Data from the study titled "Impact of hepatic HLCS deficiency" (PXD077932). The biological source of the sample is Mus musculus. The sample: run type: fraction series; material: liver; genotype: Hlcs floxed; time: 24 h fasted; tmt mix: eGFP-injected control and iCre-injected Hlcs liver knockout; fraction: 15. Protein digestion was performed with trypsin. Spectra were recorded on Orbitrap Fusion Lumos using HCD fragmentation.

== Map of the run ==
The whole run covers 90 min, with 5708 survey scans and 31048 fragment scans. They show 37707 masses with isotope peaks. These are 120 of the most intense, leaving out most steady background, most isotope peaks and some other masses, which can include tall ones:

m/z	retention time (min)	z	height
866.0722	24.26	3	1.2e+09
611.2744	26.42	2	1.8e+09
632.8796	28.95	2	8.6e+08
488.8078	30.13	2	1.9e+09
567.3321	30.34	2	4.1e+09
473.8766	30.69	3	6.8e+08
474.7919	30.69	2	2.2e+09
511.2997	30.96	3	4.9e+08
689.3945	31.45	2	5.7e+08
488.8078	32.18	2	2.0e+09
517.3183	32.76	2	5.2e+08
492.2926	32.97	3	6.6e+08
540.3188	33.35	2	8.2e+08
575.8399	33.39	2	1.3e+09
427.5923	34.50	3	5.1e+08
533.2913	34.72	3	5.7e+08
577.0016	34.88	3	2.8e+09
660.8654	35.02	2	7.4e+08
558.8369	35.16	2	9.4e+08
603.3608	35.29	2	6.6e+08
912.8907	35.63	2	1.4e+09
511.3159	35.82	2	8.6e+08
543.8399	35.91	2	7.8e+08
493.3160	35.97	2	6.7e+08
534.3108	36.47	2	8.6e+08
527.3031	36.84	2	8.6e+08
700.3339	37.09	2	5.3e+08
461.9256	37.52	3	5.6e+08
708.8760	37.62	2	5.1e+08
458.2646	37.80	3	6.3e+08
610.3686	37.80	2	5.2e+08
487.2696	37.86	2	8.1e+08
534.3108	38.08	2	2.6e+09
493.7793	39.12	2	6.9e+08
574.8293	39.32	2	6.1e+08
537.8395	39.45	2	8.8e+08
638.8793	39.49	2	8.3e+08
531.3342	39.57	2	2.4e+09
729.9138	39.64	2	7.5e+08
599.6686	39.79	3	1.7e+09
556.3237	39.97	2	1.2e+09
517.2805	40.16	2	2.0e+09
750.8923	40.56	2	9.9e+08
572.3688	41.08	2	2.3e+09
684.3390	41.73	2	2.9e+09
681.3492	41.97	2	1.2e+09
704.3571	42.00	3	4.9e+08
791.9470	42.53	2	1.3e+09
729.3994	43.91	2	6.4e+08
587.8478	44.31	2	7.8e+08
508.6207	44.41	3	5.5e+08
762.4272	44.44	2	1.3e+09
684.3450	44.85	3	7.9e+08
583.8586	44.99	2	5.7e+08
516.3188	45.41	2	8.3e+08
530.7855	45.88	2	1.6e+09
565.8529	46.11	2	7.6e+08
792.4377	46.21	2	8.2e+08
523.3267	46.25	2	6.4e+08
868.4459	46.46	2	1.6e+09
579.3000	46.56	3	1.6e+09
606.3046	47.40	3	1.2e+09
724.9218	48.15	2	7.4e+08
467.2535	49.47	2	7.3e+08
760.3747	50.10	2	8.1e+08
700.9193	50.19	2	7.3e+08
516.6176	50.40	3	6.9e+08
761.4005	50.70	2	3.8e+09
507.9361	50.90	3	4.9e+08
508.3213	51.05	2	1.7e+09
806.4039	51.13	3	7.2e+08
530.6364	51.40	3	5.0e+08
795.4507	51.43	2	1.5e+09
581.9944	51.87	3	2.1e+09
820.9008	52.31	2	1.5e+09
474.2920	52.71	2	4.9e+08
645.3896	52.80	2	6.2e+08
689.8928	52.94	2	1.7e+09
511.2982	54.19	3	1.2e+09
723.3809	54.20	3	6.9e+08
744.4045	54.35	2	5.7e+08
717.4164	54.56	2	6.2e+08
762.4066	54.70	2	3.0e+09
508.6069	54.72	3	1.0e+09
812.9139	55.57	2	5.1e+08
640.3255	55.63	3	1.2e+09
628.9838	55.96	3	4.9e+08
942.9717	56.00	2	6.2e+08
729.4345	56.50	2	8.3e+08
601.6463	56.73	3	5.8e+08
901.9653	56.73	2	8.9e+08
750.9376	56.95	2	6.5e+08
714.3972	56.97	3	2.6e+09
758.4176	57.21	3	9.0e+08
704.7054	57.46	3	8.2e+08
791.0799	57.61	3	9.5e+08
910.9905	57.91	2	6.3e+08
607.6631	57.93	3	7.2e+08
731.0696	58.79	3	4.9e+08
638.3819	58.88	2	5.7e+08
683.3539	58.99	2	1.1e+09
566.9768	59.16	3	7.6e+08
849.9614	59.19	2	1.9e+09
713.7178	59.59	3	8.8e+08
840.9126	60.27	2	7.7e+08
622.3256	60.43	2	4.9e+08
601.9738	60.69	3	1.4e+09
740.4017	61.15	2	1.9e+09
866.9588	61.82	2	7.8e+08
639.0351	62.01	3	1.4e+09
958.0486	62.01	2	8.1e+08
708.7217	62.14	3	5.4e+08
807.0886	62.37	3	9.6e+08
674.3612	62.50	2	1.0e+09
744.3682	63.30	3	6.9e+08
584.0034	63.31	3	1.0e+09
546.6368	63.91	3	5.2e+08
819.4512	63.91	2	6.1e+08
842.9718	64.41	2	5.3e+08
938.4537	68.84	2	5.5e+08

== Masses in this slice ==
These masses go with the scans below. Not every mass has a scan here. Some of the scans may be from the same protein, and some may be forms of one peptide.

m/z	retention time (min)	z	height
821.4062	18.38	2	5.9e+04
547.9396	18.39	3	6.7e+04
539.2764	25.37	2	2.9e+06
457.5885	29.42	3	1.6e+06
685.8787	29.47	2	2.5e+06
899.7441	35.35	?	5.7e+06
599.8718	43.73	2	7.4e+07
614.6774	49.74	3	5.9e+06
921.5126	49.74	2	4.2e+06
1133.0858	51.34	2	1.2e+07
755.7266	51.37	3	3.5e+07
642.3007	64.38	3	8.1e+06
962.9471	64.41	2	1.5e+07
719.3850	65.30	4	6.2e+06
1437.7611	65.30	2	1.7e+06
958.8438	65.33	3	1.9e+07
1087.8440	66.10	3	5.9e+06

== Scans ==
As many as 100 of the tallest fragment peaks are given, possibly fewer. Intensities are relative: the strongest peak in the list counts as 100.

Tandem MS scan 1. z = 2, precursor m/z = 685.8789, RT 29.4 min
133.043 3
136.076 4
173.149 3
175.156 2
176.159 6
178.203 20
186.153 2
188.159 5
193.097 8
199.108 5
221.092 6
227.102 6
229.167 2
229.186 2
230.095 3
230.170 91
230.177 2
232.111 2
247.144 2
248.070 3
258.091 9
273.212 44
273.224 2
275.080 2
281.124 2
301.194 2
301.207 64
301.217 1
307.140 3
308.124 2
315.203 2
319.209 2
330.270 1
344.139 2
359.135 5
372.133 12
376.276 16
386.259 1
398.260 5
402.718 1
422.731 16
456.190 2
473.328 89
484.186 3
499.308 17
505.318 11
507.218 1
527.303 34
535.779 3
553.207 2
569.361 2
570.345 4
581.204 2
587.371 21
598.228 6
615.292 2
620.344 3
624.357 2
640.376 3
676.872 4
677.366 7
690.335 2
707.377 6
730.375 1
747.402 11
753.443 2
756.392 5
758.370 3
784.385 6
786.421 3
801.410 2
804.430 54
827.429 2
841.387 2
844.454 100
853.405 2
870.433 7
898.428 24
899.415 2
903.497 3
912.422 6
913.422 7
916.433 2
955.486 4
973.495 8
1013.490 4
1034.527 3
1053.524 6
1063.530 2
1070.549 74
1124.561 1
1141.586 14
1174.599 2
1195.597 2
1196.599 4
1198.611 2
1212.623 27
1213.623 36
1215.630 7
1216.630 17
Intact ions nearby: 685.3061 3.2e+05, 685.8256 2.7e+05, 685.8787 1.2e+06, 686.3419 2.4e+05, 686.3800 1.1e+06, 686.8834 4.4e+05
Fragment ions:
- 133.043: C(cam) immonium
- 199.108: internal PE-CO
- 227.102: internal PE
- 230.095: internal PC(+57.02)-CO
- 230.170: cleaved tag
- 258.091: internal PC(+57.02)
- 273.212: a1
- 275.080: internal C(+57.02)N
- 301.207: b1
- 372.133: internal PC(+57.02)N
- 376.276: y1
- 398.260: b2
- 422.731: y5++
- 473.328: y2
- 484.186: internal PEPC(+57.02)
- 499.308: a3
- 527.303: b3
- 535.779: y7++
- 569.361: y3-H2O
- 570.345: y3-NH3
- 587.371: y3
- 598.228: internal PEPC(+57.02)N
- 624.357: b4
- 676.872: precursor-H2O++
- 677.366: precursor-NH3++
- 730.375: y4-NH3
- 747.402: y4
- 756.392: a5
- 784.385: b5
- 827.429: y5-NH3
- 844.454: y5
- 870.433: a6
- 898.428: b6
- 955.486: y6-H2O
- 973.495: y6
- 1053.524: y7-NH3
- 1070.549: y7
Candidates, best first:
1. (+229.16)-APEPC(+57.02)NPK(+229.16): 0.99
Source protein: Cornifin-A (Sprr1a, Q62266)

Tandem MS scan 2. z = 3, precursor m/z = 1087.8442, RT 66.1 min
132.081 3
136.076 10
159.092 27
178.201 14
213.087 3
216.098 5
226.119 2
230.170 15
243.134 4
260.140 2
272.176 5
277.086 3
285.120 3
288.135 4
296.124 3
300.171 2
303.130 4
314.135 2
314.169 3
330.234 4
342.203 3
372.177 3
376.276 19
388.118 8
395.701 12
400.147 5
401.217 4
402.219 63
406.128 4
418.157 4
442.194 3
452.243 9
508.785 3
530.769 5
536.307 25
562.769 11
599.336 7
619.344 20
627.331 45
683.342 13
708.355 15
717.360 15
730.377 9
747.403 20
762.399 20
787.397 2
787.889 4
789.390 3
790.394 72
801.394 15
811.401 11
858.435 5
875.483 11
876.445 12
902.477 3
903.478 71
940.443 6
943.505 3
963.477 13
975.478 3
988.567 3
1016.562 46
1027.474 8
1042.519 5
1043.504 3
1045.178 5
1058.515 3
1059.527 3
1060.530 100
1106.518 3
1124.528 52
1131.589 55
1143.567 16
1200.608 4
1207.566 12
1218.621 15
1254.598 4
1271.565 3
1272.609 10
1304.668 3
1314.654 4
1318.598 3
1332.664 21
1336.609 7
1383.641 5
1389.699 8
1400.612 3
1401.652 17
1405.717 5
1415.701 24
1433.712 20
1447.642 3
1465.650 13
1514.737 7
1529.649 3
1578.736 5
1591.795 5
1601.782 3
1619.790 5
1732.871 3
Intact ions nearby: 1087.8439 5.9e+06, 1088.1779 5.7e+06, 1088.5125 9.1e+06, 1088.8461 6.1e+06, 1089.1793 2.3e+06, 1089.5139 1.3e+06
Fragment ions:
- 136.076: Y immonium
- 159.092: W immonium
- 213.087: internal DP
- 216.098: internal NT
- 226.119: internal PQ
- 230.170: cleaved tag
- 243.134: internal IE
- 260.140: internal TW-CO
- 272.176: internal WI-CO
- 277.086: internal EM(+15.99)
- 285.120: internal SNT-H2O
- 288.135: internal TW
- 296.124: internal PSE-H2O
- 300.171: internal WI
- 303.130: internal SNT
- 314.135: internal PSE
- 342.203: internal LLD
- 372.177: internal IEE
- 376.276: y1
- 388.118: internal EEM(+15.99)-H2O
- 401.217: internal TWI
- 402.219: b2
- 406.128: internal EEM(+15.99)
- 418.157: internal DSNT
- 442.194: internal PSEQ
- 530.769: y7-CH4SO++
- 536.307: y2
- 562.769: y7++
- 599.336: a4
- 619.344: y3-CH4SO
- 627.331: b4
- 683.342: y3
- 730.377: internal PQYLLD
- 747.403: y4-CH4SO
- 762.399: a5
- 790.394: b5
- 811.401: y4
- 875.483: a6
- 876.445: y5-CH4SO
- 903.478: b6
- 940.443: y5
- 963.477: y6-CH4SO
- 988.567: a7
- 1016.562: b7
- 1027.474: y6
- 1060.530: y7-CH4SO
- 1106.518: y7-H2O
- 1124.528: y7
- 1131.589: b8
- 1200.608: b9-H2O
- 1207.566: y8-CH4SO
- 1218.621: b9
- 1271.565: y8
- 1304.668: a10
- 1314.654: b10-H2O
- 1332.664: b10
- 1336.609: y9-CH4SO
- 1400.612: y9
- 1405.717: a11
- 1415.701: b11-H2O
- 1433.712: b11
- 1465.650: y10-CH4SO
- 1529.649: y10
- 1578.736: y11-CH4SO
- 1591.795: a12
- 1601.782: b12-H2O
- 1619.790: b12
- 1732.871: b13
Candidates, best first:
1. (+229.16)-GDPQYLLDSNTWIEEM(+15.99)PSEQM(+15.99)C(+57.02)K(+229.16): 0.99
Source protein: Complement C4-A (C4a, A0AAQ4VMX2) (or a close relative)

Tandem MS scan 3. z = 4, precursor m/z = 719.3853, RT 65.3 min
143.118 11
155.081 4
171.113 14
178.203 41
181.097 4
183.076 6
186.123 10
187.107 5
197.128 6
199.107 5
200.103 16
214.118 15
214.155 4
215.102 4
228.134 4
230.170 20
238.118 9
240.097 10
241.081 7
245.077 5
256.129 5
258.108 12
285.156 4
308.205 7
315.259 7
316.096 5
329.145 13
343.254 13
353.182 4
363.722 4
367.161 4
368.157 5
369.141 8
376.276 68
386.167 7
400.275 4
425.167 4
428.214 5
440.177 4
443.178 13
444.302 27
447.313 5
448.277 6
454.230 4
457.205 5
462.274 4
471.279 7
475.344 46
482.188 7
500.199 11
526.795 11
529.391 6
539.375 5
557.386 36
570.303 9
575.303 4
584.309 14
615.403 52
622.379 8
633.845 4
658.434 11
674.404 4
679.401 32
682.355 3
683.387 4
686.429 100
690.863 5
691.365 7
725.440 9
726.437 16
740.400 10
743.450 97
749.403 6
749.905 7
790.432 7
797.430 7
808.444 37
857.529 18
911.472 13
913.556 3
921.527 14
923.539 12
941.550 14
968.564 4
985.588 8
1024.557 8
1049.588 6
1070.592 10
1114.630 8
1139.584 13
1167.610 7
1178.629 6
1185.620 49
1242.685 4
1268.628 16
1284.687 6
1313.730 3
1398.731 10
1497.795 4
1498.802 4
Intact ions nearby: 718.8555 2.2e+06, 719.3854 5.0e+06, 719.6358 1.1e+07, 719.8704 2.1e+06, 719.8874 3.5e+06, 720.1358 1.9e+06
Fragment ions:
- 143.118: internal VA-CO
- 155.081: internal GP
- 171.113: internal VA
- 181.097: internal PT-H2O
- 186.123: internal VN-CO
- 187.107: internal DV-CO
- 199.107: internal PT
- 200.103: internal AQ
- 214.118: internal VN
- 215.102: internal DV
- 230.170: cleaved tag
- 238.118: internal GPT-H2O
- 240.097: internal QE-H2O
- 245.077: internal ED
- 256.129: internal GPT
- 258.108: internal QE
- 285.156: internal NVA
- 315.259: a1
- 329.145: internal DVN
- 343.254: b1
- 368.157: internal QEQ-H2O
- 376.276: y1
- 386.167: internal QEQ
- 428.214: internal DVNV
- 443.178: internal PTED
- 444.302: b2
- 457.205: internal AQEQ
- 475.344: y2
- 529.391: a3
- 539.375: b3-H2O
- 557.386: b3
- 615.403: y4-CH4SO
- 622.379: y3
- 658.434: a4
- 679.401: y4
- 686.429: b4
- 725.440: b5-H2O
- 743.450: b5
- 790.432: y5-H2O
- 808.444: y5
- 857.529: y6-CH4SO
- 913.556: a7
- 921.527: y6
- 923.539: b7-H2O
- 941.550: b7
- 985.588: y7-CH4SO
- 1049.588: y7
- 1070.592: b8
- 1114.630: y8-CH4SO
- 1167.610: b9-H2O
- 1178.629: y8
- 1185.620: b9
- 1242.685: y9-CH4SO
- 1284.687: b10
- 1313.730: y10-CH4SO
- 1398.731: b11
- 1497.795: b12
- 1498.802: b12 iso1
Candidates, best first:
1. (+229.16)-ITLEGPTEDVNVAQEQIEGM(+15.99)VK(+229.16): 0.99
Source protein: Vigilin (Hdlbp, Q8VDJ3)

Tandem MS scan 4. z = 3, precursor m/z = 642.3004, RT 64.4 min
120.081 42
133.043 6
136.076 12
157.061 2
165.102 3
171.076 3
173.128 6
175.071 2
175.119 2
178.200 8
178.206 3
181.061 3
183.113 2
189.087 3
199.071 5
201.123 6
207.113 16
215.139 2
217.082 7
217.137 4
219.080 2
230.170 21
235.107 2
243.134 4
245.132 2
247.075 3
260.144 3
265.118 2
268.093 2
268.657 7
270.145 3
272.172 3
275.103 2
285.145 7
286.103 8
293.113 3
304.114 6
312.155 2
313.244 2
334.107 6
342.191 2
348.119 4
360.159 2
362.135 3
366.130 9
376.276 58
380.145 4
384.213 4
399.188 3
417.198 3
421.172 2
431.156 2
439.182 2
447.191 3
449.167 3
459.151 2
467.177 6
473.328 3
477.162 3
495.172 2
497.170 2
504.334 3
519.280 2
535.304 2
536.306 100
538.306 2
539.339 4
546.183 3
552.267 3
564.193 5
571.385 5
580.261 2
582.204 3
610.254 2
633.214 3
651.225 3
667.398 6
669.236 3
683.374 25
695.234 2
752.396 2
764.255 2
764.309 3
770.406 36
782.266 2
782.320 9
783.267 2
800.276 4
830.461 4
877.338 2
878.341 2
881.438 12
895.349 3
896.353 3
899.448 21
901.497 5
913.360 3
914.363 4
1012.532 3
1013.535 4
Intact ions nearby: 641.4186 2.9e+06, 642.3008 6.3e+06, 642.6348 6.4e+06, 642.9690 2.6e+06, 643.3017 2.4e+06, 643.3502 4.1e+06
Fragment ions:
- 120.081: F immonium
- 133.043: C(cam) immonium
- 136.076: Y immonium
- 157.061: internal SS-H2O
- 173.128: a2
- 175.071: internal SS
- 183.113: b2-H2O
- 189.087: internal SE-CO
- 199.071: internal SE-H2O
- 201.123: b2
- 207.113: internal SF-CO
- 215.139: internal IE-CO
- 217.082: internal SE
- 217.137: internal MI-CO
- 219.080: internal DM-CO
- 230.170: cleaved tag
- 235.107: internal SF
- 243.134: internal IE
- 245.132: internal MI
- 247.075: internal DM
- 260.144: y2-NH3++
- 265.118: internal EY-CO
- 268.657: y2++
- 270.145: b3-H2O
- 275.103: internal EY-H2O
- 286.103: internal SSE-H2O
- 293.113: internal EY
- 304.114: internal SSE
- 334.107: internal SDM
- 342.191: y3++
- 348.119: internal YSD-H2O
- 360.159: internal DMI
- 362.135: internal SEY-H2O
- 366.130: internal YSD
- 376.276: y1
- 380.145: internal SEY
- 399.188: b4-H2O
- 417.198: b4
- 447.191: internal SDMI
- 467.177: internal SSEY
- 495.172: internal EYSD
- 497.170: internal YSDM
- 519.280: y2-NH3
- 536.306: y2
- 552.267: a5
- 580.261: b5
- 683.374: y3
- 752.396: y4-H2O
- 764.309: b7-H2O
- 770.406: y4
- 782.320: b7
- 881.438: y5-H2O
- 895.349: b8-H2O
- 896.353: b8-H2O iso1
- 899.448: y5
- 913.360: b8
- 914.363: b8 iso1
- 1012.532: y6
- 1013.535: y6 iso1
Candidates, best first:
1. ISSEYSDMIESFC(+57.02)K(+229.16): 0.99
Source protein: UDP-glucuronosyltransferase (Ugt2b1, Q8R084)

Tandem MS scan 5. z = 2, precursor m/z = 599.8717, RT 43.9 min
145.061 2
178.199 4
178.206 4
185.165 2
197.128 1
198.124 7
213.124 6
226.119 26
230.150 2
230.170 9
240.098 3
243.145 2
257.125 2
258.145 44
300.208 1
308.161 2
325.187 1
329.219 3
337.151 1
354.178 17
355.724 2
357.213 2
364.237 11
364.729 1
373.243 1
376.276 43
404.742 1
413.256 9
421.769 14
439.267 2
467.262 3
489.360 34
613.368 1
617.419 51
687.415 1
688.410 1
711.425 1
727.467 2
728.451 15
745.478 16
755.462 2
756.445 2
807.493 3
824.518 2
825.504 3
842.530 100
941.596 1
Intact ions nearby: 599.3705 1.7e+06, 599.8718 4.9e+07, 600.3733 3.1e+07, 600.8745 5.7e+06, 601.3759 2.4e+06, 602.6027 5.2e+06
Fragment ions:
- 145.061: b2
- 197.128: internal VP
- 198.124: internal PQ-CO
- 226.119: internal PQ
- 230.150: a3
- 230.170: cleaved tag
- 257.125: internal QQ
- 258.145: b3
- 325.187: internal VPQ
- 329.219: a4
- 354.178: internal PQQ
- 357.213: b4
- 364.729: y4-NH3++
- 373.243: y4++
- 376.276: y1
- 413.256: y5-NH3++
- 421.769: y5++
- 467.262: internal PQQI
- 489.360: y2
- 617.419: y3
- 727.467: y4-H2O
- 728.451: y4-NH3
- 745.478: y4
- 825.504: y5-NH3
- 842.530: y5
- 941.596: y6
Candidates, best first:
1. SGLVPQQIK(+229.16): 0.99
Source protein: Vigilin (Hdlbp, Q8VDJ3)

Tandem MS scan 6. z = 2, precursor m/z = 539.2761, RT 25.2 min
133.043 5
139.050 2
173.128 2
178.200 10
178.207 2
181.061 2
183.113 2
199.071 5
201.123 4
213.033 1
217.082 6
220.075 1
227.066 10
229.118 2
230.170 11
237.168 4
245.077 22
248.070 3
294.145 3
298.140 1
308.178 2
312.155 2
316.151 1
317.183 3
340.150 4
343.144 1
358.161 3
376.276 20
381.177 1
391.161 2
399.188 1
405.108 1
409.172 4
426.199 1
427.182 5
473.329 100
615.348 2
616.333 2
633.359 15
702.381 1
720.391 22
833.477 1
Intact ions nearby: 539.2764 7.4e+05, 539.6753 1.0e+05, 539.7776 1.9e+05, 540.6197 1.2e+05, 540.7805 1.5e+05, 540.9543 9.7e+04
Fragment ions:
- 133.043: C(cam) immonium
- 173.128: internal LS-CO
- 183.113: internal LS-H2O
- 201.123: internal LS
- 217.082: a2
- 220.075: internal SC(+57.02)-CO
- 227.066: b2-H2O
- 229.118: internal DL
- 230.170: cleaved tag
- 245.077: b2
- 248.070: internal SC(+57.02)
- 298.140: internal DLS-H2O
- 316.151: internal DLS
- 340.150: b3-H2O
- 358.161: b3
- 376.276: y1
- 427.182: b4-H2O
- 473.329: y2
- 615.348: y3-H2O
- 616.333: y3-NH3
- 633.359: y3
- 702.381: y4-H2O
- 720.391: y4
- 833.477: y5
Candidates, best first:
1. EDLSC(+57.02)PK(+229.16): 0.99
Source protein: Complement C4-A (C4a, A0AAQ4VMX2) (or a close relative)

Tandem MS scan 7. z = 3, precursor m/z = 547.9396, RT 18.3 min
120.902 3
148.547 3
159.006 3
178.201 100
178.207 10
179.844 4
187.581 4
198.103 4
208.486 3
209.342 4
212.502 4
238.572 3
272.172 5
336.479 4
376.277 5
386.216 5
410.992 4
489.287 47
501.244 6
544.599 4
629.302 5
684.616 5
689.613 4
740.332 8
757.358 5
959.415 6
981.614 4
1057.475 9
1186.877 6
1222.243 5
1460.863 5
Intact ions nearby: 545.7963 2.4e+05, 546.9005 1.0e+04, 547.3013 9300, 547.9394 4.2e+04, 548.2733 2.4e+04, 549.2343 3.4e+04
Fragment ions:
- 272.172: y2
- 386.216: y3
- 489.287: b3
- 501.244: y4
- 629.302: y5
- 740.332: y6-NH3
- 757.358: y6
- 959.415: y8
Candidates, best first:
1. (+229.16)-TTGPPSDQQDNPR: 0.99
Source protein: Neuferricin (Cyb5d2, Q5SSH8)

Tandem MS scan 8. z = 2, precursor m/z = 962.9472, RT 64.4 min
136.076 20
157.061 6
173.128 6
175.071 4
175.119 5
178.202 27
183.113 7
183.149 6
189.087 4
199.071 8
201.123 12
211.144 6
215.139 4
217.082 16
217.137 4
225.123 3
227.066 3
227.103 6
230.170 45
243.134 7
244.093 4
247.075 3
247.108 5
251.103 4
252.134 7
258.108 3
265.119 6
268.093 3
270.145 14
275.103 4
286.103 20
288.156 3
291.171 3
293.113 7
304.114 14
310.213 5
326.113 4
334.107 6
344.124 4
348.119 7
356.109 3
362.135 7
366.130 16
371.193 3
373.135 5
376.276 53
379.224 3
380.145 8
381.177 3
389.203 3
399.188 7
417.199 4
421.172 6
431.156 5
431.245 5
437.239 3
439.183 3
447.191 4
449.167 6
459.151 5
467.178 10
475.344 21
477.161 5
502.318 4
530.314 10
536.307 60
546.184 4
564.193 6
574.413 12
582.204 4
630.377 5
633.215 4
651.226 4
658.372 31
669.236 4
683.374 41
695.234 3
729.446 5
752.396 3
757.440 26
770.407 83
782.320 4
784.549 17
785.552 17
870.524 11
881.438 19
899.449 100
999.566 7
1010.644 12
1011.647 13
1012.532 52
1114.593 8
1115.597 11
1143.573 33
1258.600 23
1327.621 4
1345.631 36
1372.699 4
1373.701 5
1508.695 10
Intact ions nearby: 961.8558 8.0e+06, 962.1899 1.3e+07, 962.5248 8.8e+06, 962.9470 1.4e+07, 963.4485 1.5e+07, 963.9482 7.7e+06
The same neutral mass as scan 4, in a different charge state and at about the same time. The peaks in common include scan 4's b4, b7, y1, y2, y3, y4, y5 and y6.
Fragment ions:
- 136.076: Y immonium
- 157.061: internal SS-H2O
- 173.128: a2
- 175.071: internal SS
- 183.113: b2-H2O
- 189.087: internal SE-CO
- 199.071: internal SE-H2O
- 201.123: b2
- 215.139: internal IE-CO
- 217.082: internal SE
- 225.123: internal IE-H2O
- 230.170: cleaved tag
- 243.134: internal IE
- 247.075: internal DM
- 251.103: internal YS
- 265.119: internal EY-CO
- 270.145: b3-H2O
- 275.103: internal EY-H2O
- 286.103: internal SSE-H2O
- 288.156: b3
- 293.113: internal EY
- 304.114: internal SSE
- 334.107: internal SDM
- 348.119: internal YSD-H2O
- 362.135: internal SEY-H2O
- 366.130: internal YSD
- 376.276: y1
- 380.145: internal SEY
- 389.203: a4
- 399.188: b4-H2O
- 417.199: b4
- 447.191: internal SDMI
- 467.178: internal SSEY
- 536.307: y2
- 683.374: y3
- 752.396: y4-H2O
- 770.407: y4
- 782.320: b7
- 881.438: y5-H2O
- 899.449: y5
- 1012.532: y6
- 1143.573: y7
- 1258.600: y8
- 1327.621: y9-H2O
- 1345.631: y9
- 1508.695: y10
Candidates, best first:
1. ISSEYSDMIESFC(+57.02)K(+229.16): 0.99
Source protein: UDP-glucuronosyltransferase (Ugt2b1, Q8R084)

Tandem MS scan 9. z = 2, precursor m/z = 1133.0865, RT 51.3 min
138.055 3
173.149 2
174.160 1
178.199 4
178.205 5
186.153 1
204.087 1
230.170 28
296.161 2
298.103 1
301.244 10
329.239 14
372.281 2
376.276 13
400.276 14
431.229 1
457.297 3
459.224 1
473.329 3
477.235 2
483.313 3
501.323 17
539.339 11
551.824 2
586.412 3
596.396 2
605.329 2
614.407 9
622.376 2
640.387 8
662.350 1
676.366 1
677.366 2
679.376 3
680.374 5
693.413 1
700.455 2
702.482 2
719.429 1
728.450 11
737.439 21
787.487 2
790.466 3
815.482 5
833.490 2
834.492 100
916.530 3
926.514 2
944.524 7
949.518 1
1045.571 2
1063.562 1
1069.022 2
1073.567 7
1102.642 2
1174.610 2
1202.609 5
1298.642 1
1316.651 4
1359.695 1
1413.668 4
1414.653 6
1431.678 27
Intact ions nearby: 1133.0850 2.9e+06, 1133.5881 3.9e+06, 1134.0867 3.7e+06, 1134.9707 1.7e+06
Fragment ions:
- 230.170: cleaved tag
- 296.161: internal PPT
- 301.244: a1
- 329.239: b1
- 372.281: a2
- 376.276: y1
- 400.276: b2
- 459.224: internal PPTY
- 473.329: a3
- 483.313: b3-H2O
- 501.323: b3
- 539.339: y2
- 586.412: a4
- 596.396: b4-H2O
- 614.407: b4
- 622.376: y3-H2O
- 640.387: y3
- 700.455: a5
- 719.429: y4-H2O
- 728.450: b5
- 737.439: y4
- 787.487: a6
- 815.482: b6
- 834.492: y5
- 916.530: a7
- 926.514: b7-H2O
- 944.524: b7
- 949.518: y6
- 1045.571: a8
- 1063.562: y7
- 1073.567: b8
- 1174.610: a9
- 1202.609: b9
- 1298.642: b10-H2O
- 1316.651: b10
- 1413.668: b11-H2O
- 1414.653: b11-NH3
- 1431.678: b11
Candidates, best first:
1. (+229.16)-VATLNSEEENDPPTYK(+229.16): 0.99
Source protein: Vigilin (Hdlbp, Q8VDJ3)

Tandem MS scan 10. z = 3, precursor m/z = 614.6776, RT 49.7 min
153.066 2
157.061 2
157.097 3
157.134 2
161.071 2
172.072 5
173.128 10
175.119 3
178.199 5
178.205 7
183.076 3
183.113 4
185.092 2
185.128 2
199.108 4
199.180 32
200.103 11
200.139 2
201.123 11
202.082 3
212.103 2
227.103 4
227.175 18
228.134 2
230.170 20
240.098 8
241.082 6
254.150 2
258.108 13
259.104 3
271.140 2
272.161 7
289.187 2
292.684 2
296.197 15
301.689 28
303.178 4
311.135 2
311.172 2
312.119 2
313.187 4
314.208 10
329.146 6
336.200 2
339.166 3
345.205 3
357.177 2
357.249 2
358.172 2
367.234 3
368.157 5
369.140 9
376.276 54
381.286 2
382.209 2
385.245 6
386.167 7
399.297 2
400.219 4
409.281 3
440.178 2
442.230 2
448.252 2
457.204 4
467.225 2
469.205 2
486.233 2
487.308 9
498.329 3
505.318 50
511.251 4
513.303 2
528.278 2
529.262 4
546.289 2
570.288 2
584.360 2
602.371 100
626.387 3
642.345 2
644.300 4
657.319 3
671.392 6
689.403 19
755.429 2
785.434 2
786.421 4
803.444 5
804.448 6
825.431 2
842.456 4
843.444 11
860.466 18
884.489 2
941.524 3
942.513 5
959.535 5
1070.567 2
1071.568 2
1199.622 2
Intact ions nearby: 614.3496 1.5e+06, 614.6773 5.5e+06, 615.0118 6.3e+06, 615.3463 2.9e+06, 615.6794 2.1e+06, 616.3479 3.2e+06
Fragment ions:
- 157.097: internal VG
- 157.134: internal LA-CO
- 172.072: internal GN
- 173.128: internal LS-CO
- 183.113: internal LS-H2O
- 185.092: internal SP
- 185.128: internal LA
- 199.108: internal PE-CO
- 199.180: a2
- 200.103: internal AQ
- 200.139: internal QV-CO
- 201.123: internal LS
- 202.082: internal NS
- 227.103: internal PE
- 227.175: b2
- 228.134: internal QV
- 230.170: cleaved tag
- 240.098: internal QE-H2O
- 254.150: internal SLA-H2O
- 258.108: internal QE
- 259.104: internal GNS
- 271.140: internal VGN
- 272.161: internal SLA
- 292.684: y3-H2O++
- 296.197: b3-H2O
- 301.689: y3++
- 311.135: internal AQE-H2O
- 313.187: internal LAQ
- 314.208: b3
- 329.146: internal AQE
- 336.200: y4-H2O++
- 339.166: internal EQV-H2O
- 345.205: y4++
- 357.177: internal EQV
- 358.172: internal VGNS
- 368.157: internal QEQ-H2O
- 376.276: y1
- 385.245: internal LSLA
- 386.167: internal QEQ
- 400.219: internal SLAQ
- 409.281: b4-H2O
- 442.230: internal LAQE
- 457.204: internal AQEQ
- 487.308: y2-H2O
- 498.329: b5
- 505.318: y2
- 584.360: y3-H2O
- 602.371: y3
- 626.387: b6
- 671.392: y4-H2O
- 689.403: y4
- 755.429: b7
- 785.434: y5-H2O
- 786.421: y5-NH3
- 803.444: y5
- 842.456: y6-H2O
- 843.444: y6-NH3
- 860.466: y6
- 941.524: y7-H2O
- 942.513: y7-NH3
- 959.535: y7
- 1070.567: y8-NH3
- 1071.568: y8-NH3 iso1
Candidates, best first:
1. ILSLAQEQVGNSPEK(+229.16): 0.99
Source protein: Complement C4-A (C4a, A0AAQ4VMX2) (or a close relative)

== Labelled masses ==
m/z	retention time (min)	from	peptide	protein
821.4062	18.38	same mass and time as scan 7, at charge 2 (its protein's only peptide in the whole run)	(+229.16)-TTGPPSDQQDNPR	Cyb5d2 (rests on one peptide)
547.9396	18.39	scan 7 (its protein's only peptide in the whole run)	(+229.16)-TTGPPSDQQDNPR	Cyb5d2 (rests on one peptide)
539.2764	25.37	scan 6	EDLSC(+57.02)PK(+229.16)	C4a (or a close relative)
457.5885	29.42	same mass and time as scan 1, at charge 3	(+229.16)-APEPC(+57.02)NPK(+229.16)	Sprr1a
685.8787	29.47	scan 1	(+229.16)-APEPC(+57.02)NPK(+229.16)	Sprr1a
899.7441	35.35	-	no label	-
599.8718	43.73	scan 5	SGLVPQQIK(+229.16)	Hdlbp
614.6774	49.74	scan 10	ILSLAQEQVGNSPEK(+229.16)	C4a (or a close relative)
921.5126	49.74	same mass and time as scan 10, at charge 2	ILSLAQEQVGNSPEK(+229.16)	C4a (or a close relative)
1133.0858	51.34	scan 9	(+229.16)-VATLNSEEENDPPTYK(+229.16)	Hdlbp
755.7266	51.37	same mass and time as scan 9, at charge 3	(+229.16)-VATLNSEEENDPPTYK(+229.16)	Hdlbp
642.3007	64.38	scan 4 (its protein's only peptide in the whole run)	ISSEYSDMIESFC(+57.02)K(+229.16)	Ugt2b1 (rests on one peptide)
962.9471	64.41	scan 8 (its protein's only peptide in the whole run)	ISSEYSDMIESFC(+57.02)K(+229.16)	Ugt2b1 (rests on one peptide)
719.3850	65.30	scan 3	(+229.16)-ITLEGPTEDVNVAQEQIEGM(+15.99)VK(+229.16)	Hdlbp
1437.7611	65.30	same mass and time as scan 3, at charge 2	(+229.16)-ITLEGPTEDVNVAQEQIEGM(+15.99)VK(+229.16)	Hdlbp
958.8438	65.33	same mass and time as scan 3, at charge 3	(+229.16)-ITLEGPTEDVNVAQEQIEGM(+15.99)VK(+229.16)	Hdlbp
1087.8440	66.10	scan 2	(+229.16)-GDPQYLLDSNTWIEEM(+15.99)PSEQM(+15.99)C(+57.02)K(+229.16)	C4a (or a close relative)

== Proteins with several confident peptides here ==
- Scans 2, 6 and 10: 3 peptides of Complement C4-A (C4a, A0AAQ4VMX2). These scans cover residues 663-669, 1077-1091 and 1687-1709 of its 1734 residues. Each could also come from a close relative.
- Scans 3, 5 and 9: 3 peptides of Vigilin (Hdlbp, Q8VDJ3). These scans cover residues 17-41 and 408-429 of its 1268 residues.